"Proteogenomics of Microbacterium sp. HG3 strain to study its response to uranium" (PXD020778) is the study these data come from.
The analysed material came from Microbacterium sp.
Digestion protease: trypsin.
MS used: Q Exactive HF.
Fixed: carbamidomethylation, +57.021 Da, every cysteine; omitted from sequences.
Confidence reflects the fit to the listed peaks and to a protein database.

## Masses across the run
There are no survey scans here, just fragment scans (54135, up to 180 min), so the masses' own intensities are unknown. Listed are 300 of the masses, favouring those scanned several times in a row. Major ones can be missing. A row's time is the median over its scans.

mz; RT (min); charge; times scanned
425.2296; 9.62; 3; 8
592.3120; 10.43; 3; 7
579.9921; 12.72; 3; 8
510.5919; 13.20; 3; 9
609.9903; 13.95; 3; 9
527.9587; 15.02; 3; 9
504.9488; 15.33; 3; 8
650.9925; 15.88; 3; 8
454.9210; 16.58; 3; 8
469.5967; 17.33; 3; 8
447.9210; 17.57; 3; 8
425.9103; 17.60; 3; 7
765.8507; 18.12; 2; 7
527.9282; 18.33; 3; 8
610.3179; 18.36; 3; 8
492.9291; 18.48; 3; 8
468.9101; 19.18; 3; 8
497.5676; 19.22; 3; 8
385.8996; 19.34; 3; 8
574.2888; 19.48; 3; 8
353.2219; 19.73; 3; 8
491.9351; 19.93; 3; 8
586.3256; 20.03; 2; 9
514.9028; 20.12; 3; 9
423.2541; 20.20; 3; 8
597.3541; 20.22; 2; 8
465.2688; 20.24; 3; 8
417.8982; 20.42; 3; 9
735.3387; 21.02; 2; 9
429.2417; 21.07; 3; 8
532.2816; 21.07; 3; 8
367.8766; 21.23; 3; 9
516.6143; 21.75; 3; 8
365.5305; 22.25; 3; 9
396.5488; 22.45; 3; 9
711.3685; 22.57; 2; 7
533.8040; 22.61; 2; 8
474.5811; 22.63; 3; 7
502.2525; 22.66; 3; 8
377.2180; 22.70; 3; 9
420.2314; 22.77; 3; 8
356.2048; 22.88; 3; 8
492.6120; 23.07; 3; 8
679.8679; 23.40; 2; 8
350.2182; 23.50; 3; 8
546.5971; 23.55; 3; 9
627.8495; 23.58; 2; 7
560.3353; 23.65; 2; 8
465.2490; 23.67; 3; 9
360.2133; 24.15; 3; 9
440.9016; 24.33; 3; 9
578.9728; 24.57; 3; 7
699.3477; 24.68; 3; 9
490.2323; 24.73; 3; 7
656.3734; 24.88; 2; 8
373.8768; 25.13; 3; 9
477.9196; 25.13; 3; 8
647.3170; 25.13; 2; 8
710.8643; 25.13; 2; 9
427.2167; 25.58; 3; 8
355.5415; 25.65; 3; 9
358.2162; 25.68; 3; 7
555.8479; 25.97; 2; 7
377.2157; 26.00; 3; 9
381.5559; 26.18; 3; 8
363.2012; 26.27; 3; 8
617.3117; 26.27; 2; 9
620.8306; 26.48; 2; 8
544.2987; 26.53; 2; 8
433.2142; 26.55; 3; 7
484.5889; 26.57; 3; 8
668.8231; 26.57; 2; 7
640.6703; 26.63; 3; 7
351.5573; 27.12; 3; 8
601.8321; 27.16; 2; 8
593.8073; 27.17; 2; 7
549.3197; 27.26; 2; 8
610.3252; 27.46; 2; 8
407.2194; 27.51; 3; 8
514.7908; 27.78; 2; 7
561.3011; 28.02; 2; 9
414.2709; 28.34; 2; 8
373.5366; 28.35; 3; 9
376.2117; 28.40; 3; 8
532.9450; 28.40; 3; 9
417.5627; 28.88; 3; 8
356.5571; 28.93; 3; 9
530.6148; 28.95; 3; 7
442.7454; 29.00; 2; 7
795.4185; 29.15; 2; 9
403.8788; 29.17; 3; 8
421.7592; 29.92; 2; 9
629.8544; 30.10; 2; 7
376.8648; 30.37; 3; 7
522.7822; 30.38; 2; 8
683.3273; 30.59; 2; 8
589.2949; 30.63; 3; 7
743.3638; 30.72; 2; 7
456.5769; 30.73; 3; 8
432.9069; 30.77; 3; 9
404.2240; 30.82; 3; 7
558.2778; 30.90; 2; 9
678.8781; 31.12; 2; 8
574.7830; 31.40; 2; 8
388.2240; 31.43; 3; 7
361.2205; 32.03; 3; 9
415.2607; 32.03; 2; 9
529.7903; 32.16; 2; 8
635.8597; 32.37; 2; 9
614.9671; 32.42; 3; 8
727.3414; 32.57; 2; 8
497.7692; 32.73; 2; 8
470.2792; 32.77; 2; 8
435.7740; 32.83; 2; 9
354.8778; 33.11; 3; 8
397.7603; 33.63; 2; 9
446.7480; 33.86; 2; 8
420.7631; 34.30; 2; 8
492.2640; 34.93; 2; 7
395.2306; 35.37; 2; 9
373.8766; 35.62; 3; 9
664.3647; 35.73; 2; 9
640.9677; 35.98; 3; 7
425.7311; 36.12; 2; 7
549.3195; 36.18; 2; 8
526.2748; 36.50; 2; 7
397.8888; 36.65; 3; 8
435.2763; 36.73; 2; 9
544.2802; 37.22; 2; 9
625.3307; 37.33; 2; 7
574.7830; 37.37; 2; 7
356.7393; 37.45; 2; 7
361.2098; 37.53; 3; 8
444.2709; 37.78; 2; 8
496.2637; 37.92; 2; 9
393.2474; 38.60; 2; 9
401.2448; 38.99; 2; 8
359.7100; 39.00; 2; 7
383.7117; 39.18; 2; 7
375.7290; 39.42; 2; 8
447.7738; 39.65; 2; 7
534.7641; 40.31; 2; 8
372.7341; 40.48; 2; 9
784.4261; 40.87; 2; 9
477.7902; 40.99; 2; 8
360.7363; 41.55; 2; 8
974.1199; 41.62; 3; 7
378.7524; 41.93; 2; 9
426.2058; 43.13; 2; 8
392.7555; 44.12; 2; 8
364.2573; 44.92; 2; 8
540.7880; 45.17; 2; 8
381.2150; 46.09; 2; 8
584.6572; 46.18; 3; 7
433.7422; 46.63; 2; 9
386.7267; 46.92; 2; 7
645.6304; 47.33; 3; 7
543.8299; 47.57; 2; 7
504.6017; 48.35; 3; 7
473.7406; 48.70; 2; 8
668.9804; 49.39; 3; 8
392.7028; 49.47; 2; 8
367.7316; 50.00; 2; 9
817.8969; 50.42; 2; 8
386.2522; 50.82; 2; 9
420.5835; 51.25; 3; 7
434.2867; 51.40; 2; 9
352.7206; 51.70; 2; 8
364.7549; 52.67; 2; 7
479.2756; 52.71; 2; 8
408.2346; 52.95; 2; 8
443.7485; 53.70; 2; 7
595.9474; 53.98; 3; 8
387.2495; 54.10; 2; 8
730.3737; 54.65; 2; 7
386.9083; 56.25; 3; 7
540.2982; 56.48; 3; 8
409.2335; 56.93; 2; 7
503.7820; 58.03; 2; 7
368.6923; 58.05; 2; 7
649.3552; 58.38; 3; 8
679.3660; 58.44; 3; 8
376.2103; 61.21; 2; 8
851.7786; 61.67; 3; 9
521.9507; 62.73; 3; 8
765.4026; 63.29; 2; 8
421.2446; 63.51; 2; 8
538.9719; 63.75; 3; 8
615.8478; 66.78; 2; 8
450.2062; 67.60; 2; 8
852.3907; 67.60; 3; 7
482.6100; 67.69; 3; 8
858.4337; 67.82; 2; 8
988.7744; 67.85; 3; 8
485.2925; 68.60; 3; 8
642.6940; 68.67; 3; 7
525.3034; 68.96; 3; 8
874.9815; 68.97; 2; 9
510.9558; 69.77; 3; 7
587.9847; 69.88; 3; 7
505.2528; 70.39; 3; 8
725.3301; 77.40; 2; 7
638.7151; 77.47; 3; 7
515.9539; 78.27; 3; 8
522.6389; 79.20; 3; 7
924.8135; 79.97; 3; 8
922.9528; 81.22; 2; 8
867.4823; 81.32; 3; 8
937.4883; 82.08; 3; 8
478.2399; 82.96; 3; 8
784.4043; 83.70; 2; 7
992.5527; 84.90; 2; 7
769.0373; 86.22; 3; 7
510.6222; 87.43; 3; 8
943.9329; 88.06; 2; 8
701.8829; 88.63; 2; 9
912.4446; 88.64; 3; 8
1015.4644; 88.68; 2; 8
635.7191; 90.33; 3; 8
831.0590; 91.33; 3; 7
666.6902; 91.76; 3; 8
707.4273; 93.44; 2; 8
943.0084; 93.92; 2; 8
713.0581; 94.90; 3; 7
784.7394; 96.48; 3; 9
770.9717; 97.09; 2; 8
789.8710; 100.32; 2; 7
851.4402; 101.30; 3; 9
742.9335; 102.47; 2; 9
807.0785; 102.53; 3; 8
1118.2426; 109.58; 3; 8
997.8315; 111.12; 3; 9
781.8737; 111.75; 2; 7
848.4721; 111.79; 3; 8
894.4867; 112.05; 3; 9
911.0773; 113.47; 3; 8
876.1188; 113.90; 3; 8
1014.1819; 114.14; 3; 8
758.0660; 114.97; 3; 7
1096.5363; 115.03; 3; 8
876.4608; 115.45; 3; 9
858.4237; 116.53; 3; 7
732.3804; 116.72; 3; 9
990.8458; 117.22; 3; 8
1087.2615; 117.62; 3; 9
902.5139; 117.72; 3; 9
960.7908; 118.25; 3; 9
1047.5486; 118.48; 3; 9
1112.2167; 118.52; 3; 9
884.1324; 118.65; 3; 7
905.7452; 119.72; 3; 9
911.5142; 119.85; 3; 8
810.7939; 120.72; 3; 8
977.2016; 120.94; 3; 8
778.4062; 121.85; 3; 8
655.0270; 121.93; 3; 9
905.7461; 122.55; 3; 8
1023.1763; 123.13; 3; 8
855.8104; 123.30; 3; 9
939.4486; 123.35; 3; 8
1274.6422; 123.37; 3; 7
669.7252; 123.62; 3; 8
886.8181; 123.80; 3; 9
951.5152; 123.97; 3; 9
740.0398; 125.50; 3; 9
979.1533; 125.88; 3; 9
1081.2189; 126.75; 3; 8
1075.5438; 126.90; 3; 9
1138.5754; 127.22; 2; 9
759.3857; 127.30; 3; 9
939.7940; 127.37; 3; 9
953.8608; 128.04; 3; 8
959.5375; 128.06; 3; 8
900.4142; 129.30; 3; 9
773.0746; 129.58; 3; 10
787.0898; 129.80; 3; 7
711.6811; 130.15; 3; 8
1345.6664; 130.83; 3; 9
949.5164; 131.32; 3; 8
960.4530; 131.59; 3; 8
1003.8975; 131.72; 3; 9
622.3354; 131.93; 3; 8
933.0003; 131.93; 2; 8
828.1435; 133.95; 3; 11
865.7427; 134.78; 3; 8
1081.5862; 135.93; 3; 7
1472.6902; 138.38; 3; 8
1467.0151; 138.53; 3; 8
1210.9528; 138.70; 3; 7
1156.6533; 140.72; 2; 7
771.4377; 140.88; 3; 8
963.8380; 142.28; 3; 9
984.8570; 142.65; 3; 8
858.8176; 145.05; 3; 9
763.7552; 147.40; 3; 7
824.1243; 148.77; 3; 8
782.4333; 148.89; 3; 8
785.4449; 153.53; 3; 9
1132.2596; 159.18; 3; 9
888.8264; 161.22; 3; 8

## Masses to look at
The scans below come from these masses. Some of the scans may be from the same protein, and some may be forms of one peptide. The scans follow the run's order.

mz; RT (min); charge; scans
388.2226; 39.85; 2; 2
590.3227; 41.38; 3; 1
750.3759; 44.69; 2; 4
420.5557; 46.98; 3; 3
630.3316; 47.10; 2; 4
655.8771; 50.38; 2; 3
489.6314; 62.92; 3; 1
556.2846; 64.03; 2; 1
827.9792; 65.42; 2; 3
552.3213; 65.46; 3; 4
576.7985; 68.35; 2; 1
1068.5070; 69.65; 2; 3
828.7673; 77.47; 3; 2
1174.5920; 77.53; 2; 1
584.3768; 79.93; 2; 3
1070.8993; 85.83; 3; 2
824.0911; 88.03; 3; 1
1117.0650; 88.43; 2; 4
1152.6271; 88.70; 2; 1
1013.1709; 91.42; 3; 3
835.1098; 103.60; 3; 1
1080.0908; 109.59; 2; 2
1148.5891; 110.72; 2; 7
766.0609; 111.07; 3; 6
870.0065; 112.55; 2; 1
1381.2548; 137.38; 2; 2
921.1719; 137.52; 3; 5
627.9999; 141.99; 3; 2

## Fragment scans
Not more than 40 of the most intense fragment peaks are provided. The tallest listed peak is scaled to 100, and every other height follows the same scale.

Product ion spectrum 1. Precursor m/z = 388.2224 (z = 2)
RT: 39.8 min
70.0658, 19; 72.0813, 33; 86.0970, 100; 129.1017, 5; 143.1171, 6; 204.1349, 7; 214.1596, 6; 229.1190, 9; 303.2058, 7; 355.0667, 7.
Possible sequences:
- IDIMVGK | very high, 98%
Fragment ions:
| m/z | ion |
|---|---|
| 204.1349 | y2 |
| 303.2058 | y3 |
| 229.1190 | b2 |
| 129.1017 | y1-18 |
| 72.0813 | immonium V |
| 86.0970 | immonium L/I |

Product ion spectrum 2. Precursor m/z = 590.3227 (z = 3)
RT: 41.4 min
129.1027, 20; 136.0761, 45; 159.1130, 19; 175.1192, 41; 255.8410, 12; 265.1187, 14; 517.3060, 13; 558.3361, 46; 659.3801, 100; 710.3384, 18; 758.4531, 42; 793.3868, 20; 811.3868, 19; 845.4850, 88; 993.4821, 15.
Possible sequences:
- MRHGLDTISVTGNVLR | high, 90%
Fragment ions:
| m/z | ion |
|---|---|
| 175.1192 | y1 |
| 558.3361 | y5 |
| 659.3801 | y6 |
| 758.4531 | y7 |
| 845.4850 | y8 |
| 710.3384 | b6 |
| 811.3868 | b7 |

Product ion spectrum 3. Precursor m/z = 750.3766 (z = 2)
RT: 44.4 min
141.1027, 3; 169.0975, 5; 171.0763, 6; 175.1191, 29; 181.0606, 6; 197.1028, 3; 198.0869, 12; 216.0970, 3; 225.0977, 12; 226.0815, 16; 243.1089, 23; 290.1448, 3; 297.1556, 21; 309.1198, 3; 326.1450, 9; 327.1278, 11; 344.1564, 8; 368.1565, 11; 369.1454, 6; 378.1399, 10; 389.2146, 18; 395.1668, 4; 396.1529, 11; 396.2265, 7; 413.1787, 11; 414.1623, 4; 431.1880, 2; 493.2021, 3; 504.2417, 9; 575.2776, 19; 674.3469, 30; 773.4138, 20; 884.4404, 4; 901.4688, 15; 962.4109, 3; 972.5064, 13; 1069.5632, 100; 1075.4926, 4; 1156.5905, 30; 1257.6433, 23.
Possible sequences:
- QNTSPAQVVADVDR | very high, 99%
Fragment ions:
| m/z | ion |
|---|---|
| 175.1191 | y1 |
| 290.1448 | y2 |
| 389.2146 | y3 |
| 504.2417 | y4 |
| 575.2776 | y5 |
| 674.3469 | y6 |
| 773.4138 | y7 |
| 901.4688 | y8 |
| 972.5064 | y9 |
| 1069.5632 | y10 |
| 1156.5905 | y11 |
| 1257.6433 | y12 |
| 243.1089 | b2 |
| 344.1564 | b3 |
| 431.1880 | b4 |
| 884.4404 | y8-17 |
| 225.0977 | b2-18 |
| 226.0815 | b2-17 |
| 326.1450 | b3-18 |
| 327.1278 | b3-17 |
| 413.1787 | b4-18 |
| 414.1623 | b4-17 |
| 141.1027 | internal PA-28 |
| 169.0975 | internal PA |
| 198.0869 | internal NT-18 |
| 216.0970 | internal NT |
| 297.1556 | internal PAQ |
| 396.2265 | internal PAQV |

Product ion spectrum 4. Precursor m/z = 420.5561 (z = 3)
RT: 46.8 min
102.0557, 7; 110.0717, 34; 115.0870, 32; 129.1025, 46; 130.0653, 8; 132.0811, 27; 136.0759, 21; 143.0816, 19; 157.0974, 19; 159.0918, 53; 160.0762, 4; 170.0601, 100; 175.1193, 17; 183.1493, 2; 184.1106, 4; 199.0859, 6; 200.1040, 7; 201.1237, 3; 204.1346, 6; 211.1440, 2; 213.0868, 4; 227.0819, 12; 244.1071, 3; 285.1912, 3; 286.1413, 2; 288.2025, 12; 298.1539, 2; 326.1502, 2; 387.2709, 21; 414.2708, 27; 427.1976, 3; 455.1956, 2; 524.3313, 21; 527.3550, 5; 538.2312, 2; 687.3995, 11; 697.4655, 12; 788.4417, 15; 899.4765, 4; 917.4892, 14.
Possible sequences:
- WGVETYHVLR | very high, 99%
Fragment ions:
| m/z | ion |
|---|---|
| 175.1193 | y1 |
| 288.2025 | y2 |
| 387.2709 | y3 |
| 524.3313 | y4 |
| 687.3995 | y5 |
| 788.4417 | y6 |
| 917.4892 | y7 |
| 244.1071 | b2 |
| 899.4765 | y7-18 |
| 286.1413 | internal GVE |
| 102.0557 | immonium E |
| 110.0717 | immonium H |
| 136.0759 | immonium Y |
| 159.0918 | immonium W |
Looks chimeric with: AAGLIPLGK (2+), giving b2 143.0816, b3 200.1040, y2 204.1346, y4 414.2708, y5 527.3550, y7 697.4655

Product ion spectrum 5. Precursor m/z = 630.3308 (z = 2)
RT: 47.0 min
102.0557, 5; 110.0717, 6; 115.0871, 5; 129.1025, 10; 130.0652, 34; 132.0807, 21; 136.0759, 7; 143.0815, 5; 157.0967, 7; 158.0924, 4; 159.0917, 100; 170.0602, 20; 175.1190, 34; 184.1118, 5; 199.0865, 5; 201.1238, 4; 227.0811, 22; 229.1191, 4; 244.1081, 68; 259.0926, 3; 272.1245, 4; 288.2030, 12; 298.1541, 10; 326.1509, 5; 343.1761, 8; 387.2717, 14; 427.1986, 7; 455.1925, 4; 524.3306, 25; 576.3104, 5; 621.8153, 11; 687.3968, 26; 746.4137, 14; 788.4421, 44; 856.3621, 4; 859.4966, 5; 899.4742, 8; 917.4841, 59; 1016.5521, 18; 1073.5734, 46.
The same neutral mass as scan 4, at another charge and at about the same time. Recurring here: that scan's b2, y1, y2, y3, y4, y5, y6 and y7.
Possible sequences:
- WGVETYHVLR | very high, 99%
Fragment ions:
| m/z | ion |
|---|---|
| 175.1190 | y1 |
| 288.2030 | y2 |
| 387.2717 | y3 |
| 524.3306 | y4 |
| 687.3968 | y5 |
| 788.4421 | y6 |
| 917.4841 | y7 |
| 1016.5521 | y8 |
| 1073.5734 | y9 |
| 244.1081 | b2 |
| 343.1761 | b3 |
| 158.0924 | y1-17 |
| 899.4742 | y7-18 |
| 621.8153 | precursor-17^2+ |
| 129.1025 | internal GV-28 |
| 157.0967 | internal GV |
| 201.1238 | internal VE-28 |
| 229.1191 | internal VE |
| 102.0557 | immonium E |
| 110.0717 | immonium H |
| 136.0759 | immonium Y |
| 159.0917 | immonium W |
Looks chimeric with: AAEELGINISSR (2+), giving b2 143.0815, b3 272.1245, y5 576.3104, y7 746.4137, y8 859.4966

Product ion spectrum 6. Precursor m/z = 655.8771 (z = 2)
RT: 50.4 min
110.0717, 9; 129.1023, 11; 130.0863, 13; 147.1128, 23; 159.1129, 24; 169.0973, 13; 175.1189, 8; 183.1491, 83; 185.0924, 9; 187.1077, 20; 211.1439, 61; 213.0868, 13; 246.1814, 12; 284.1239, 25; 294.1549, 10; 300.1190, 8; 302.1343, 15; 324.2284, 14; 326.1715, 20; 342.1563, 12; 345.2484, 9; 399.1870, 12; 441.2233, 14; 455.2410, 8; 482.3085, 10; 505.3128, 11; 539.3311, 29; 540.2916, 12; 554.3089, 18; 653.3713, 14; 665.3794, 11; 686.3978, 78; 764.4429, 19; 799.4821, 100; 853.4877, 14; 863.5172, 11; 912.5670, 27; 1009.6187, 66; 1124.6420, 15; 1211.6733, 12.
Possible sequences:
- VSDPIIFGHVVK | very high, 99%
Fragment ions:
| m/z | ion |
|---|---|
| 147.1128 | y1 |
| 246.1814 | y2 |
| 345.2484 | y3 |
| 482.3085 | y4 |
| 539.3311 | y5 |
| 686.3978 | y6 |
| 799.4821 | y7 |
| 912.5670 | y8 |
| 1009.6187 | y9 |
| 505.3128 | y9^2+ |
| 1124.6420 | y10 |
| 1211.6733 | y11 |
| 187.1077 | b2 |
| 302.1343 | b3 |
| 399.1870 | b4 |
| 129.1023 | y1-18 |
| 130.0863 | y1-17 |
| 554.3089 | y10-17^2+ |
| 169.0973 | b2-18 |
| 284.1239 | b3-18 |
| 159.1129 | a2 |
| 183.1491 | internal PI-28 |
| 185.0924 | internal DP-28 |
| 211.1439 | internal PI |
| 213.0868 | internal DP |
| 294.1549 | internal GHV |
| 300.1190 | internal SDP |
| 324.2284 | internal PII |
| 326.1715 | internal DPI |
| 342.1563 | internal FGH |
| 441.2233 | internal FGHV |
| 455.2410 | internal IFGH |
| 665.3794 | internal PIIFGH |
| 110.0717 | immonium H |

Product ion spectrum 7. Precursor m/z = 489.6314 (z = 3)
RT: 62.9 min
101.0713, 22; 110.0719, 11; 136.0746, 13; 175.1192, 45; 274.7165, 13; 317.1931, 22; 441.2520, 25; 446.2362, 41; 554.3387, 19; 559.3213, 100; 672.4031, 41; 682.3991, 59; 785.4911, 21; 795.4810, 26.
Possible sequences:
- VRGQLQLLLEAAR | very high, 99%
Fragment ions:
| m/z | ion |
|---|---|
| 175.1192 | y1 |
| 317.1931 | y3 |
| 446.2362 | y4 |
| 559.3213 | y5 |
| 672.4031 | y6 |
| 785.4911 | y7 |
| 441.2520 | b4 |
| 554.3387 | b5 |
| 682.3991 | b6 |
| 795.4810 | b7 |
| 101.0713 | immonium Q |

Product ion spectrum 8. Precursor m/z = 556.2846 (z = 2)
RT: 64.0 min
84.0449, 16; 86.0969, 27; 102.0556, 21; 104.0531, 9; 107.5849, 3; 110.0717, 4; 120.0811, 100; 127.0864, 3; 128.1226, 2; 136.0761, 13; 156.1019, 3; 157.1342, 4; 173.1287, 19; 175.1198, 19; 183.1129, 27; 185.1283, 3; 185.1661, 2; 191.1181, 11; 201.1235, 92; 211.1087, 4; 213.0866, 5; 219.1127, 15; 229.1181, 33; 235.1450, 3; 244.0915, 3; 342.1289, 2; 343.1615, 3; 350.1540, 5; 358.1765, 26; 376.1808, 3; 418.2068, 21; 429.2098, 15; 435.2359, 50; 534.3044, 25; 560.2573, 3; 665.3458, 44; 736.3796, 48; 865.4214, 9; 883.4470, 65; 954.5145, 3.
Possible sequences:
- EVFAMVPYR | very high, 99%
Fragment ions:
| m/z | ion |
|---|---|
| 175.1198 | y1 |
| 435.2359 | y3 |
| 534.3044 | y4 |
| 665.3458 | y5 |
| 736.3796 | y6 |
| 883.4470 | y7 |
| 229.1181 | b2 |
| 376.1808 | b3 |
| 418.2068 | y3-17 |
| 211.1087 | b2-18 |
| 358.1765 | b3-18 |
| 429.2098 | b4-18 |
| 560.2573 | b5-18 |
| 102.0556 | a1 |
| 201.1235 | a2 |
| 191.1181 | internal FA-28 |
| 219.1127 | internal FA |
| 350.1540 | internal FAM |
| 84.0449 | immonium E-18 |
| 104.0531 | immonium M |
| 120.0811 | immonium F |
| 136.0761 | immonium Y |

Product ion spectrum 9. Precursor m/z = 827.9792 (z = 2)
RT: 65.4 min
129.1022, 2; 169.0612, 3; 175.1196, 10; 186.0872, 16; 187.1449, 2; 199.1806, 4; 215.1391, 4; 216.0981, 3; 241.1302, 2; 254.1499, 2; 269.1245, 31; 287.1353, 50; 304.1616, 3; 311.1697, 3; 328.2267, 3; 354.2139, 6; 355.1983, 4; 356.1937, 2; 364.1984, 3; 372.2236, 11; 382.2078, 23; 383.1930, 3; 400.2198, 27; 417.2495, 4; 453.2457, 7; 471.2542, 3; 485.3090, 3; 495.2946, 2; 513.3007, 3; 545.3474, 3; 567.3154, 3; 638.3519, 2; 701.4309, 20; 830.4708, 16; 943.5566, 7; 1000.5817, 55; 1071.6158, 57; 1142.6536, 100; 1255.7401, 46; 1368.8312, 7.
Possible sequences:
- ANTLIAAGLEGVKLER | very high, 99%
Fragment ions:
| m/z | ion |
|---|---|
| 175.1196 | y1 |
| 304.1616 | y2 |
| 417.2495 | y3 |
| 545.3474 | y4 |
| 701.4309 | y6 |
| 830.4708 | y7 |
| 943.5566 | y8 |
| 1000.5817 | y9 |
| 1071.6158 | y10 |
| 1142.6536 | y11 |
| 1255.7401 | y12 |
| 1368.8312 | y13 |
| 186.0872 | b2 |
| 287.1353 | b3 |
| 400.2198 | b4 |
| 513.3007 | b5 |
| 169.0612 | b2-17 |
| 269.1245 | b3-18 |
| 382.2078 | b4-18 |
| 383.1930 | b4-17 |
| 495.2946 | b5-18 |
| 567.3154 | b6-17 |
| 638.3519 | b7-17 |
| 372.2236 | a4 |
| 485.3090 | a5 |
| 187.1449 | internal TL-28 |
| 215.1391 | internal TL |
| 216.0981 | internal NT |

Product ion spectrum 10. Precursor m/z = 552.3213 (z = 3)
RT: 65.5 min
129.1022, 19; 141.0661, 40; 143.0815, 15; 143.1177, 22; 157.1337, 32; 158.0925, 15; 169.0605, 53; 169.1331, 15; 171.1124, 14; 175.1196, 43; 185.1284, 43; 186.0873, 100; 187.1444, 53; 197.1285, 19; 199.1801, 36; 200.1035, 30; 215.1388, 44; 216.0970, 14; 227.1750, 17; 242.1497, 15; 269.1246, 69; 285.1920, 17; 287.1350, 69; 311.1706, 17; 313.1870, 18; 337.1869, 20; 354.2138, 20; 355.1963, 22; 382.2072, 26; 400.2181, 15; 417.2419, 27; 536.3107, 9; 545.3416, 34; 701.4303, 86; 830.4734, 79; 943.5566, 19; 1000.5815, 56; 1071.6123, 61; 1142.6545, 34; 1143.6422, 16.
Same neutral mass as scan 9, at another charge and at about the same time. Recurring here: scan 9's y3, y4, y6, y7, y8, y9, y10 and y11.
Possible sequences:
- ANTLIAAGLEGVKLER | very high, 99%
Fragment ions:
| m/z | ion |
|---|---|
| 175.1196 | y1 |
| 417.2419 | y3 |
| 545.3416 | y4 |
| 701.4303 | y6 |
| 830.4734 | y7 |
| 943.5566 | y8 |
| 1000.5815 | y9 |
| 1071.6123 | y10 |
| 536.3107 | y10^2+ |
| 1142.6545 | y11 |
| 186.0873 | b2 |
| 287.1350 | b3 |
| 400.2181 | b4 |
| 169.0605 | b2-17 |
| 269.1246 | b3-18 |
| 382.2072 | b4-18 |
| 158.0925 | a2 |
| 143.0815 | internal AA |
| 143.1177 | internal GL-28 |
| 157.1337 | internal IA-28 |
| 171.1124 | internal GL |
| 185.1284 | internal IA |
| 187.1444 | internal TL-28 |
| 197.1285 | internal TL-18 |
| 199.1801 | internal LI-28 |
| 200.1035 | internal AAG |
| 215.1388 | internal TL |
| 216.0970 | internal NT |
| 227.1750 | internal LI |
| 242.1497 | internal AGL |
| 285.1920 | internal GVK |
| 313.1870 | internal IAAG |

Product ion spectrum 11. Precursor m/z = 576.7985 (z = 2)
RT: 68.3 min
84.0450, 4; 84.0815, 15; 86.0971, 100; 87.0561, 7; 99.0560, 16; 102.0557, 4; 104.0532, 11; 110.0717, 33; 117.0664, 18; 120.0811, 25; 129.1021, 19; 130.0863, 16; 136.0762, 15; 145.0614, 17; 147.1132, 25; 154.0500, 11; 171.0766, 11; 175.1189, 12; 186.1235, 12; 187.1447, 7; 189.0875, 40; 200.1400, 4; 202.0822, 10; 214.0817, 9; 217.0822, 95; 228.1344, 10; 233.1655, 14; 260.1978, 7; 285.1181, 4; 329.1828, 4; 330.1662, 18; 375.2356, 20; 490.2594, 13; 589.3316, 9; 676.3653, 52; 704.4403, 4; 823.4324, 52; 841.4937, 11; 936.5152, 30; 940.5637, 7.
Possible sequences:
- SELFSVDSLR | very high, 99%
Fragment ions:
| m/z | ion |
|---|---|
| 175.1189 | y1 |
| 375.2356 | y3 |
| 490.2594 | y4 |
| 589.3316 | y5 |
| 676.3653 | y6 |
| 823.4324 | y7 |
| 936.5152 | y8 |
| 217.0822 | b2 |
| 330.1662 | b3 |
| 189.0875 | a2 |
| 84.0450 | immonium E-18 |
| 86.0971 | immonium L/I |
| 102.0557 | immonium E |
| 120.0811 | immonium F |

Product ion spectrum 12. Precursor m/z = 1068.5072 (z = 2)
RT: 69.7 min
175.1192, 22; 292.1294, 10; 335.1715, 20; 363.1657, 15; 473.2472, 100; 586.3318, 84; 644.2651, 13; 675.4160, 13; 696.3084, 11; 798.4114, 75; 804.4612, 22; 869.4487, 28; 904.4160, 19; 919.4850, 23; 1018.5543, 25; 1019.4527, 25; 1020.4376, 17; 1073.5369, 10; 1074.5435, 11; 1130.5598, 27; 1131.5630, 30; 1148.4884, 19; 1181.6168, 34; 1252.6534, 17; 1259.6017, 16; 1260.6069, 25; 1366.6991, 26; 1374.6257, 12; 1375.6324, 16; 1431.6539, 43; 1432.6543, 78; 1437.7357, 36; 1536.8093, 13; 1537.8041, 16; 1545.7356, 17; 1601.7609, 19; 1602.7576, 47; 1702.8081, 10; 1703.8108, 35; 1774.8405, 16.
Possible sequences:
- AAGYATGLGDEGGFAPDLPSNR | very high, 99%
Fragment ions:
| m/z | ion |
|---|---|
| 175.1192 | y1 |
| 473.2472 | y4 |
| 586.3318 | y5 |
| 798.4114 | y7 |
| 869.4487 | y8 |
| 1073.5369 | y10 |
| 1130.5598 | y11 |
| 1259.6017 | y12 |
| 1374.6257 | y13 |
| 1431.6539 | y14 |
| 1601.7609 | y16 |
| 1702.8081 | y17 |
| 363.1657 | b4 |
| 335.1715 | a4 |
| 292.1294 | internal AGY |
| 1074.5435 | y10 isotope |
| 1131.5630 | y11 isotope |
| 1375.6324 | y13 isotope |

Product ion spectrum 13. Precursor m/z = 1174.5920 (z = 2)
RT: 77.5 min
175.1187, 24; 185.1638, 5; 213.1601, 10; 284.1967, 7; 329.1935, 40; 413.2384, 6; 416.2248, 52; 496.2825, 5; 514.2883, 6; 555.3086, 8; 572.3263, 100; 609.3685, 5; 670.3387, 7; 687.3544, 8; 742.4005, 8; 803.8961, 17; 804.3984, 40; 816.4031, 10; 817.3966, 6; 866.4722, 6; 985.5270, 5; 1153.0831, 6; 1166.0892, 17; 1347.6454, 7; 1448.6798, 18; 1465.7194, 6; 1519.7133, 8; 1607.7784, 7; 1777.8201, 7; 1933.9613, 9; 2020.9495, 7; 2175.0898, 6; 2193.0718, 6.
Possible sequences:
- VLAETLDAATGTFLEEDRSPGR | very high, 99%
Fragment ions:
| m/z | ion |
|---|---|
| 175.1187 | y1 |
| 329.1935 | y3 |
| 416.2248 | y4 |
| 572.3263 | y5 |
| 687.3544 | y6 |
| 816.4031 | y7 |
| 803.8961 | y15^2+ |
| 213.1601 | b2 |
| 284.1967 | b3 |
| 413.2384 | b4 |
| 514.2883 | b5 |
| 742.4005 | b7 |
| 985.5270 | b10 |
| 496.2825 | b5-18 |
| 609.3685 | b6-18 |
| 866.4722 | b9-18 |
| 185.1638 | a2 |
| 1166.0892 | precursor-17^2+ |

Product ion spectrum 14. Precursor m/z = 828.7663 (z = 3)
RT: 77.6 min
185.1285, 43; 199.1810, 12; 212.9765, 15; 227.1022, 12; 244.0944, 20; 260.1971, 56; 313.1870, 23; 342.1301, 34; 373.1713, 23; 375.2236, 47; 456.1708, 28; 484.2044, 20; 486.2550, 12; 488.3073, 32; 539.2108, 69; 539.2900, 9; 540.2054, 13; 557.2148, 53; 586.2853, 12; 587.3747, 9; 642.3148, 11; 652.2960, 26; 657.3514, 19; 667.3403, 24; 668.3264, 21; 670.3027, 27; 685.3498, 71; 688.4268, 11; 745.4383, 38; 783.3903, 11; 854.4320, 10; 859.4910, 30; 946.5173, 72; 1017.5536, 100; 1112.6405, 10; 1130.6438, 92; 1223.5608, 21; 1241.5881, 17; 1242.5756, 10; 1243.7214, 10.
Possible sequences:
- LAQDTGVPEDNTIIASNGTVIDLK | very high, 99%
Fragment ions:
| m/z | ion |
|---|---|
| 260.1971 | y2 |
| 375.2236 | y3 |
| 488.3073 | y4 |
| 587.3747 | y5 |
| 688.4268 | y6 |
| 745.4383 | y7 |
| 859.4910 | y8 |
| 946.5173 | y9 |
| 1017.5536 | y10 |
| 1130.6438 | y11 |
| 1243.7214 | y12 |
| 185.1285 | b2 |
| 313.1870 | b3 |
| 586.2853 | b6 |
| 685.3498 | b7 |
| 1112.6405 | y11-18 |
| 667.3403 | b7-18 |
| 668.3264 | b7-17 |
| 1223.5608 | b12-18 |
| 227.1022 | internal PE |
| 244.0944 | internal QD |
| 342.1301 | internal PED |
| 373.1713 | internal DTGV |
| 456.1708 | internal PEDN |
| 670.3027 | internal PEDNTI |

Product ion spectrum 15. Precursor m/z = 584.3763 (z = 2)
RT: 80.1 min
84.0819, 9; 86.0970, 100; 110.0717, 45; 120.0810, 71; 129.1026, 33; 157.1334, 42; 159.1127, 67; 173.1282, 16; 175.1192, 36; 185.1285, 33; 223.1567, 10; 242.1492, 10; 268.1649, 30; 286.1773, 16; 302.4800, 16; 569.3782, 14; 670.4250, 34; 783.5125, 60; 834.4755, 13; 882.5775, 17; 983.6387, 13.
Possible sequences:
- ALTVLTPALLR | very high, 99%
Fragment ions:
| m/z | ion |
|---|---|
| 175.1192 | y1 |
| 569.3782 | y5 |
| 670.4250 | y6 |
| 783.5125 | y7 |
| 882.5775 | y8 |
| 185.1285 | b2 |
| 286.1773 | b3 |
| 268.1649 | b3-18 |
| 157.1334 | a2 |
| 86.0970 | immonium L/I |

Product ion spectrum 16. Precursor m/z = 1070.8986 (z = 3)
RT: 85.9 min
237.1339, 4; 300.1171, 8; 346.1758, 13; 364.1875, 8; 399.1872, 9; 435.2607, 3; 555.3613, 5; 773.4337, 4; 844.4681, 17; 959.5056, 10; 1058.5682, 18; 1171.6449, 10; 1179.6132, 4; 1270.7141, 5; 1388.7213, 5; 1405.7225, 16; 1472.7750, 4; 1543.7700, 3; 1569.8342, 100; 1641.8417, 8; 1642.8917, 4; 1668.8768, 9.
Possible sequences:
- LSYVNSDKGITNLHVPSDVIVDASMPALVR | high, 90%
Fragment ions:
| m/z | ion |
|---|---|
| 555.3613 | y5 |
| 773.4337 | y7 |
| 844.4681 | y8 |
| 959.5056 | y9 |
| 1058.5682 | y10 |
| 1171.6449 | y11 |
| 1270.7141 | y12 |
| 1472.7750 | y14 |
| 1569.8342 | y15 |
| 1668.8768 | y16 |
| 364.1875 | b3 |
| 1405.7225 | b13 |
| 1641.8417 | b15 |
| 346.1758 | b3-18 |
| 1388.7213 | b13-17 |
| 237.1339 | internal HV |
| 300.1171 | internal PSD |
| 399.1872 | internal VPSD |

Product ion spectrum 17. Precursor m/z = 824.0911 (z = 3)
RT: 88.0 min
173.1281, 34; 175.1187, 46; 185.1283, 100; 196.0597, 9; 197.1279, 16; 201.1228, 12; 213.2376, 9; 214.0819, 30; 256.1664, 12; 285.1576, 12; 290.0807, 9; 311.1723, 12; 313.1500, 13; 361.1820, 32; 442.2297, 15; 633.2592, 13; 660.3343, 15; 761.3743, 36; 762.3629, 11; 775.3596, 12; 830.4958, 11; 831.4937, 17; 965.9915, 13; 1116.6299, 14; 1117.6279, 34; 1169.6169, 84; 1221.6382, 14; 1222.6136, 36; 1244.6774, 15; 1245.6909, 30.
Possible sequences:
- ALEAGVPVFCEKPLAIDLADADR | high, 90%
Fragment ions:
| m/z | ion |
|---|---|
| 175.1187 | y1 |
| 361.1820 | y3 |
| 660.3343 | y6 |
| 775.3596 | y7 |
| 1169.6169 | y11 |
| 185.1283 | b2 |
| 442.2297 | b5 |
| 197.1279 | internal VP |
| 290.0807 | internal CE |

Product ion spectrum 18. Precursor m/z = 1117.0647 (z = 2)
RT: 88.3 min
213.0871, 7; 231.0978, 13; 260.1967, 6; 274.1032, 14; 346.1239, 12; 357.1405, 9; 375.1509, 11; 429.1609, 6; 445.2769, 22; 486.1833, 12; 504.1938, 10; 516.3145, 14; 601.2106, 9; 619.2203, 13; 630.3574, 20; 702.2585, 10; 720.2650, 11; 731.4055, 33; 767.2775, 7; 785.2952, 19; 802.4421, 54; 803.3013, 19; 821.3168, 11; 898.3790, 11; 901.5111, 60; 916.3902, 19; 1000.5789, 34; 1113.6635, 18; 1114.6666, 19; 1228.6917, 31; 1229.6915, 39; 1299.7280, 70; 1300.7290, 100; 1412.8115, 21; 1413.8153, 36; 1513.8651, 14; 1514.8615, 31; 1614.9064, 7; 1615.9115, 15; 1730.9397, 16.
Possible sequences:
- SGETEDTTIADLVVATNAGQIK | very high, 99%
Fragment ions:
| m/z | ion |
|---|---|
| 260.1967 | y2 |
| 445.2769 | y4 |
| 516.3145 | y5 |
| 630.3574 | y6 |
| 731.4055 | y7 |
| 802.4421 | y8 |
| 901.5111 | y9 |
| 1000.5789 | y10 |
| 1113.6635 | y11 |
| 1228.6917 | y12 |
| 1299.7280 | y13 |
| 1412.8115 | y14 |
| 1513.8651 | y15 |
| 1614.9064 | y16 |
| 274.1032 | b3 |
| 375.1509 | b4 |
| 504.1938 | b5 |
| 619.2203 | b6 |
| 720.2650 | b7 |
| 821.3168 | b8 |
| 357.1405 | b4-18 |
| 486.1833 | b5-18 |
| 601.2106 | b6-18 |
| 702.2585 | b7-18 |
| 803.3013 | b8-18 |
| 916.3902 | b9-18 |
| 213.0871 | internal ET-18 |
| 231.0978 | internal ET |
| 346.1239 | internal TED |
| 1114.6666 | y11 isotope |
| 1229.6915 | y12 isotope |
| 1300.7290 | y13 isotope |
| 1413.8153 | y14 isotope |

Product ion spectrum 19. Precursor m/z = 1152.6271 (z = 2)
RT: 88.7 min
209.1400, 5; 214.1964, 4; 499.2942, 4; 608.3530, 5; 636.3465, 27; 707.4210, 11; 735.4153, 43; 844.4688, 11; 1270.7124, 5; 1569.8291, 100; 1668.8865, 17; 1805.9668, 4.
Compared with scan 16, the neutral mass is about 906.43 Da lighter. The peaks in common include that scan's y8, y12, y15 and y16. Moved by the same mass: scan 16's b13 to 499.2942 (b5 here), b15 to 735.4153 (b7 here).
Possible sequences:
- GITNLHVPSDVIVDASMPALVR | low, 60%
Fragment ions:
| m/z | ion |
|---|---|
| 844.4688 | y8 |
| 1270.7124 | y12 |
| 1569.8291 | y15 |
| 1668.8865 | y16 |
| 1805.9668 | y17 |
| 499.2942 | b5 |
| 636.3465 | b6 |
| 735.4153 | b7 |
| 608.3530 | a6 |
| 707.4210 | a7 |

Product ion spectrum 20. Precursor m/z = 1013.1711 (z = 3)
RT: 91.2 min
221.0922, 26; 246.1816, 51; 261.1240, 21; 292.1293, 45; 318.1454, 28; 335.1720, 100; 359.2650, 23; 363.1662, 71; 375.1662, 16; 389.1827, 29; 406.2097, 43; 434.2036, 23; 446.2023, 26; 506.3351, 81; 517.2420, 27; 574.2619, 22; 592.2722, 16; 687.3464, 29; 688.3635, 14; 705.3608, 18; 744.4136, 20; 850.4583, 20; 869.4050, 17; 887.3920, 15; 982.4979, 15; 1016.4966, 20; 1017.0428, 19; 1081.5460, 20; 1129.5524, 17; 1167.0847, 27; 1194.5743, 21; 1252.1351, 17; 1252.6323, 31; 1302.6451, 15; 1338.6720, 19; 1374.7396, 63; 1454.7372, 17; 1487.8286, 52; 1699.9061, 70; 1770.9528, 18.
Relative to scan 12, the neutral mass is about 901.49 Da heavier. Shared peaks include that scan's b4. Moved by the same mass: scan 12's y4 to 1374.7396 (y12 here), y5 to 1487.8286 (y13 here), y7 to 1699.9061 (y15 here), y8 to 1770.9528 (y16 here).
Possible sequences:
- AAGYATGLGDEGGFAPDLPSNREGLDFLVK | high, 90%
Fragment ions:
| m/z | ion |
|---|---|
| 246.1816 | y2 |
| 359.2650 | y3 |
| 506.3351 | y4 |
| 1374.7396 | y12 |
| 1487.8286 | y13 |
| 744.4136 | y13^2+ |
| 1699.9061 | y15 |
| 850.4583 | y15^2+ |
| 1770.9528 | y16 |
| 1167.0847 | y22^2+ |
| 1252.1351 | y24^2+ |
| 1302.6451 | y25^2+ |
| 363.1662 | b4 |
| 434.2036 | b5 |
| 592.2722 | b7 |
| 705.3608 | b8 |
| 1129.5524 | y21-18^2+ |
| 517.2420 | b6-18 |
| 574.2619 | b7-18 |
| 687.3464 | b8-18 |
| 335.1720 | a4 |
| 406.2097 | a5 |
| 221.0922 | internal GY |
| 292.1293 | internal AGY |
| 1252.6323 | y24^2+ isotope |

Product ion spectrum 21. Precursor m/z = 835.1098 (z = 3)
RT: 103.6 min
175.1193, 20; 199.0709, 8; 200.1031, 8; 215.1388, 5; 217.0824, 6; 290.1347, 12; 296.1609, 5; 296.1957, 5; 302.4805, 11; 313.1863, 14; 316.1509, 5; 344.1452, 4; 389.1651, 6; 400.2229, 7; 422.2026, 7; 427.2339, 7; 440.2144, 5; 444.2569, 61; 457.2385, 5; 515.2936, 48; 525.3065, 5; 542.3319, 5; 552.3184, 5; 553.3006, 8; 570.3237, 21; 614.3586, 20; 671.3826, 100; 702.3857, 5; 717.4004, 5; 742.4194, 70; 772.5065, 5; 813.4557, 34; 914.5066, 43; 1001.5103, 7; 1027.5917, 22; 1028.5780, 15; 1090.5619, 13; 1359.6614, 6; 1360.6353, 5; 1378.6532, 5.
Possible sequences:
- QALSGIFGSSAAASEVLTAAGVAPTAR | very high, 99%
Fragment ions:
| m/z | ion |
|---|---|
| 175.1193 | y1 |
| 444.2569 | y4 |
| 515.2936 | y5 |
| 614.3586 | y6 |
| 671.3826 | y7 |
| 742.4194 | y8 |
| 813.4557 | y9 |
| 914.5066 | y10 |
| 1027.5917 | y11 |
| 200.1031 | b2 |
| 313.1863 | b3 |
| 400.2229 | b4 |
| 457.2385 | b5 |
| 570.3237 | b6 |
| 717.4004 | b7 |
| 1090.5619 | b12 |
| 427.2339 | y4-17 |
| 296.1609 | b3-17 |
| 440.2144 | b5-17 |
| 552.3184 | b6-18 |
| 553.3006 | b6-17 |
| 1001.5103 | b11-18 |
| 1359.6614 | b15-18 |
| 1360.6353 | b15-17 |
| 542.3319 | a6 |
| 199.0709 | internal SE-18 |
| 215.1388 | internal LT |
| 217.0824 | internal SE |
| 316.1509 | internal SEV |

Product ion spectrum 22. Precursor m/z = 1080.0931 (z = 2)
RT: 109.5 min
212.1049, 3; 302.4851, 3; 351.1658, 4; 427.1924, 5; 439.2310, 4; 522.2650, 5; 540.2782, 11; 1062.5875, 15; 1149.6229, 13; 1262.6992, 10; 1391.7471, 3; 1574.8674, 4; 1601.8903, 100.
Possible sequences:
- GAGATSIPLELSPFTLVGATTR | low, 60%
Fragment ions:
| m/z | ion |
|---|---|
| 1062.5875 | y10 |
| 1149.6229 | y11 |
| 1262.6992 | y12 |
| 1391.7471 | y13 |
| 1601.8903 | y15 |
| 427.1924 | b6-18 |
| 540.2782 | b7-18 |

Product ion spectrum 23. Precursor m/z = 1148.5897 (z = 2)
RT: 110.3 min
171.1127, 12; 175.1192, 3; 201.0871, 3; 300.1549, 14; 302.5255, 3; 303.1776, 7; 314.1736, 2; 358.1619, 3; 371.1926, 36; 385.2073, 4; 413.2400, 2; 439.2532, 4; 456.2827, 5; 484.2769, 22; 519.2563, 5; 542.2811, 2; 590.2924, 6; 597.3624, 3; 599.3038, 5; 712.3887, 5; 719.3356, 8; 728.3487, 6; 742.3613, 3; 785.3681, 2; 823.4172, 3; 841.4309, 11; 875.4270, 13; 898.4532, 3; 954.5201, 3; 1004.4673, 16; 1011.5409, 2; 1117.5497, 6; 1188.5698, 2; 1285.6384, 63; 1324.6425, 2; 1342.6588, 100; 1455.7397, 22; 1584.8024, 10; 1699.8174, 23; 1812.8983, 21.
Possible sequences:
- AVEAIIDELGPAIEGVEASEQR | very high, 99%
Fragment ions:
| m/z | ion |
|---|---|
| 175.1192 | y1 |
| 303.1776 | y2 |
| 519.2563 | y4 |
| 590.2924 | y5 |
| 719.3356 | y6 |
| 875.4270 | y8 |
| 1004.4673 | y9 |
| 1117.5497 | y10 |
| 1285.6384 | y12 |
| 1342.6588 | y13 |
| 1455.7397 | y14 |
| 1584.8024 | y15 |
| 1699.8174 | y16 |
| 1812.8983 | y17 |
| 171.1127 | b2 |
| 300.1549 | b3 |
| 371.1926 | b4 |
| 484.2769 | b5 |
| 597.3624 | b6 |
| 712.3887 | b7 |
| 841.4309 | b8 |
| 954.5201 | b9 |
| 1011.5409 | b10 |
| 1324.6425 | y13-18 |
| 823.4172 | b8-18 |
| 456.2827 | a5 |
| 201.0871 | internal EA |
| 314.1736 | internal EAI |
| 358.1619 | internal IDE |
| 413.2400 | internal VEAI |

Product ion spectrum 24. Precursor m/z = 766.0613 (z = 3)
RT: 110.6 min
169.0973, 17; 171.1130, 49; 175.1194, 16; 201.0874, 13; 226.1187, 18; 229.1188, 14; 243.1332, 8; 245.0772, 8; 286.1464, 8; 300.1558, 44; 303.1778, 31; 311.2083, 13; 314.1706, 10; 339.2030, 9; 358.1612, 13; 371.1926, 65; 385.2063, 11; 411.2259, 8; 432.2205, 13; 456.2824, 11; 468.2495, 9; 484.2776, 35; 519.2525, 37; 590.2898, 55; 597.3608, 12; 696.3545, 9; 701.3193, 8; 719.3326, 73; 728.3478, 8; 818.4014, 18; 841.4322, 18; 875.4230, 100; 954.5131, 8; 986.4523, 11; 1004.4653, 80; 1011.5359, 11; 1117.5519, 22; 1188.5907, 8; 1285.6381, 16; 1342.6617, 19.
Same neutral mass as scan 23, at another charge and at about the same time. Shared peaks include that scan's y4, y5, y6, y8, y9, y10, y12 and y13.
Possible sequences:
- AVEAIIDELGPAIEGVEASEQR | very high, 99%
Fragment ions:
| m/z | ion |
|---|---|
| 175.1194 | y1 |
| 303.1778 | y2 |
| 432.2205 | y3 |
| 519.2525 | y4 |
| 590.2898 | y5 |
| 719.3326 | y6 |
| 818.4014 | y7 |
| 875.4230 | y8 |
| 1004.4653 | y9 |
| 1117.5519 | y10 |
| 1188.5907 | y11 |
| 1285.6381 | y12 |
| 1342.6617 | y13 |
| 171.1130 | b2 |
| 300.1558 | b3 |
| 371.1926 | b4 |
| 484.2776 | b5 |
| 597.3608 | b6 |
| 841.4322 | b8 |
| 954.5131 | b9 |
| 1011.5359 | b10 |
| 701.3193 | y6-18 |
| 986.4523 | y9-18 |
| 456.2824 | a5 |
| 169.0973 | internal PA |
| 201.0874 | internal EA |
| 226.1187 | internal GPA |
| 229.1188 | internal VE |
| 243.1332 | internal EL |
| 245.0772 | internal DE |
| 314.1706 | internal EAI |
| 339.2030 | internal LGPA |
| 358.1612 | internal IDE |
| 411.2259 | internal PAIE |
| 468.2495 | internal PAIEG |

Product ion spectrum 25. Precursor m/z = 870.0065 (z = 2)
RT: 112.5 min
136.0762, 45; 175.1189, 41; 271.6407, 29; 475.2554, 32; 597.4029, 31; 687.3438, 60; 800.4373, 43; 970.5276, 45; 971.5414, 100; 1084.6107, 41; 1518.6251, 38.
Possible sequences:
- SLTALAVLGLLPDGATAR | high, 90%
Fragment ions:
| m/z | ion |
|---|---|
| 175.1189 | y1 |
| 475.2554 | y5 |
| 687.3438 | y7 |
| 800.4373 | y8 |
| 970.5276 | y10 |

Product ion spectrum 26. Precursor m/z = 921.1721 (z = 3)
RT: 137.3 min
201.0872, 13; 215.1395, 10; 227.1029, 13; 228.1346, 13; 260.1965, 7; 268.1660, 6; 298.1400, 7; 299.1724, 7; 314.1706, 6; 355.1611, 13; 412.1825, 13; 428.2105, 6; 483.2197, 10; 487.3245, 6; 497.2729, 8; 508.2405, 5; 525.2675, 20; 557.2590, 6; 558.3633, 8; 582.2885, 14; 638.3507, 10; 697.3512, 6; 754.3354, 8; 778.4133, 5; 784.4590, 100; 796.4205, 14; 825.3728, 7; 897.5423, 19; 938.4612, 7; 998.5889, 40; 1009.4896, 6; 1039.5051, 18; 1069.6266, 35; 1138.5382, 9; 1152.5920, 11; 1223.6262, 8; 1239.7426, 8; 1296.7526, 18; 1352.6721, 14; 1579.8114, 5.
Possible sequences:
- LTPEQQVGDALAELGGLATLPEANIIK | very high, 99%
Fragment ions:
| m/z | ion |
|---|---|
| 260.1965 | y2 |
| 487.3245 | y4 |
| 558.3633 | y5 |
| 784.4590 | y7 |
| 897.5423 | y8 |
| 998.5889 | y9 |
| 1069.6266 | y10 |
| 1239.7426 | y12 |
| 1296.7526 | y13 |
| 215.1395 | b2 |
| 697.3512 | b6 |
| 796.4205 | b7 |
| 1039.5051 | b10 |
| 1152.5920 | b11 |
| 1223.6262 | b12 |
| 1352.6721 | b13 |
| 1579.8114 | b16 |
| 778.4133 | b7-18 |
| 201.0872 | internal AE |
| 227.1029 | internal PE |
| 228.1346 | internal QV |
| 298.1400 | internal PEA |
| 299.1724 | internal ANI |
| 314.1706 | internal LAE |
| 355.1611 | internal PEQ |
| 412.1825 | internal PEAN |
| 483.2197 | internal PEQQ |
| 525.2675 | internal PEANI |
| 582.2885 | internal PEQQV |
| 638.3507 | internal PEANII |

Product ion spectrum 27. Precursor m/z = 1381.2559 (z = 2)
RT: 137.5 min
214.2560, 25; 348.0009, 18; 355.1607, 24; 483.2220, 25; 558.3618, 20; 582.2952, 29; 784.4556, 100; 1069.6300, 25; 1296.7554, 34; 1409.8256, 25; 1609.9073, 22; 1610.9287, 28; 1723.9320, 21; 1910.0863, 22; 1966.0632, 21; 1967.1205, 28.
The same neutral mass as scan 26, at another charge and at about the same time. Shared peaks include that scan's y5, y7, y10 and y13.
Possible sequences:
- LTPEQQVGDALAELGGLATLPEANIIK | high, 90%
Fragment ions:
| m/z | ion |
|---|---|
| 558.3618 | y5 |
| 784.4556 | y7 |
| 1069.6300 | y10 |
| 1296.7554 | y13 |
| 1409.8256 | y14 |
| 1609.9073 | y16 |
| 1966.0632 | y20 |
| 355.1607 | internal PEQ |
| 483.2220 | internal PEQQ |

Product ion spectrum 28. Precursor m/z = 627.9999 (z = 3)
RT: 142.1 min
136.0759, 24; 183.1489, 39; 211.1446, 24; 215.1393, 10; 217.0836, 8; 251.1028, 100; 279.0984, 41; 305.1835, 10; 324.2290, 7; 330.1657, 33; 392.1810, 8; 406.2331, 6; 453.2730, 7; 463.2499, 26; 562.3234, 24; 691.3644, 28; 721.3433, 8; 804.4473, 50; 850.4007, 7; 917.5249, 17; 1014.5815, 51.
Possible sequences:
- DYLTDLFPILEVGTSAK | very high, 99%
Fragment ions:
| m/z | ion |
|---|---|
| 305.1835 | y3 |
| 406.2331 | y4 |
| 463.2499 | y5 |
| 562.3234 | y6 |
| 691.3644 | y7 |
| 804.4473 | y8 |
| 917.5249 | y9 |
| 1014.5815 | y10 |
| 279.0984 | b2 |
| 392.1810 | b3 |
| 721.3433 | b6 |
| 850.4007 | b7-18 |
| 251.1028 | a2 |
| 183.1489 | internal PI-28 |
| 211.1446 | internal PI |
| 215.1393 | internal LT |
| 217.0836 | internal TD |
| 324.2290 | internal PIL |
| 330.1657 | internal LTD |
| 453.2730 | internal PILE |
| 136.0759 | immonium Y |

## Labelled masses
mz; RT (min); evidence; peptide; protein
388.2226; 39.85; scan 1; IDIMVGK; ruvB
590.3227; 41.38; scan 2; MRHGLDTISVTGNVLR; NADP-dependent isocitrate dehydrogenase (A0ACD4B8W8)
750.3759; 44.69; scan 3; QNTSPAQVVADVDR; -
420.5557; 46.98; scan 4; WGVETYHVLR; eno
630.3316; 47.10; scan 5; WGVETYHVLR; eno
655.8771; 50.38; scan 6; VSDPIIFGHVVK; NADP-dependent isocitrate dehydrogenase (A0ACD4B8W8)
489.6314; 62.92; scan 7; VRGQLQLLLEAAR; ruvB
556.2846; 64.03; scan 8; EVFAMVPYR; -
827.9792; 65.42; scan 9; ANTLIAAGLEGVKLER; -
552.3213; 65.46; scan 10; ANTLIAAGLEGVKLER; -
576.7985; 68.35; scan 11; SELFSVDSLR; -
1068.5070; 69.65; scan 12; AAGYATGLGDEGGFAPDLPSNR; eno
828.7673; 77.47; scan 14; LAQDTGVPEDNTIIASNGTVIDLK; -
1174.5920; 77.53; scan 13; VLAETLDAATGTFLEEDRSPGR; NADP-dependent isocitrate dehydrogenase (A0ACD4B8W8)
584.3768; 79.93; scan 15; ALTVLTPALLR; -
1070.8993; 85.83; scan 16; LSYVNSDKGITNLHVPSDVIVDASMPALVR; a variant or close relative of NADP-dependent isocitrate dehydrogenase (A0ACD4B8W8)
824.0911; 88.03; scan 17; ALEAGVPVFCEKPLAIDLADADR; -
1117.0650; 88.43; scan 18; SGETEDTTIADLVVATNAGQIK; eno
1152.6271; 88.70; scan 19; GITNLHVPSDVIVDASMPALVR (uncertain); a variant or close relative of NADP-dependent isocitrate dehydrogenase (A0ACD4B8W8), if the peptide is right
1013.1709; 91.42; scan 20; AAGYATGLGDEGGFAPDLPSNREGLDFLVK; eno
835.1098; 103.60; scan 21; QALSGIFGSSAAASEVLTAAGVAPTAR; -
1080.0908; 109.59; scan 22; GAGATSIPLELSPFTLVGATTR (uncertain); ruvB, if the peptide is right
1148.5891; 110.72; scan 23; AVEAIIDELGPAIEGVEASEQR; eno
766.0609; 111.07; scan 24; AVEAIIDELGPAIEGVEASEQR; eno
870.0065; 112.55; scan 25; SLTALAVLGLLPDGATAR; -
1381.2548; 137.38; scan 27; LTPEQQVGDALAELGGLATLPEANIIK; a variant or close relative of NADP-dependent isocitrate dehydrogenase (A0ACD4B8W8)
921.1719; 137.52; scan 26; LTPEQQVGDALAELGGLATLPEANIIK; a variant or close relative of NADP-dependent isocitrate dehydrogenase (A0ACD4B8W8)
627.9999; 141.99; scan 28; DYLTDLFPILEVGTSAK; NADP-dependent isocitrate dehydrogenase (A0ACD4B8W8)

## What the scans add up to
- Scans 1 and 7: 2 peptides of Holliday junction branch migration DNA helicase RuvB (ruvB, A0ACD4BB51, Microbacterium maritypicum). These scans cover residues 36-48 and 134-140 of its 341 residues. Scan 22 may belong here too.
- Scans 2, 6, 13, 16, 26, 27 and 28: 6 peptides of NADP-dependent isocitrate dehydrogenase (NMQ05_05555, A0ACD4B8W8, Microbacterium maritypicum) or of its close relatives. Scan 19 may belong here too.
- Scans 4, 5, 12, 18, 20, 23 and 24: 5 peptides of Phosphopyruvate hydratase (eno, A0ACD4B373, Microbacterium maritypicum). These scans cover residues 67-88, 181-190, 195-224 and 365-386 of its 426 residues.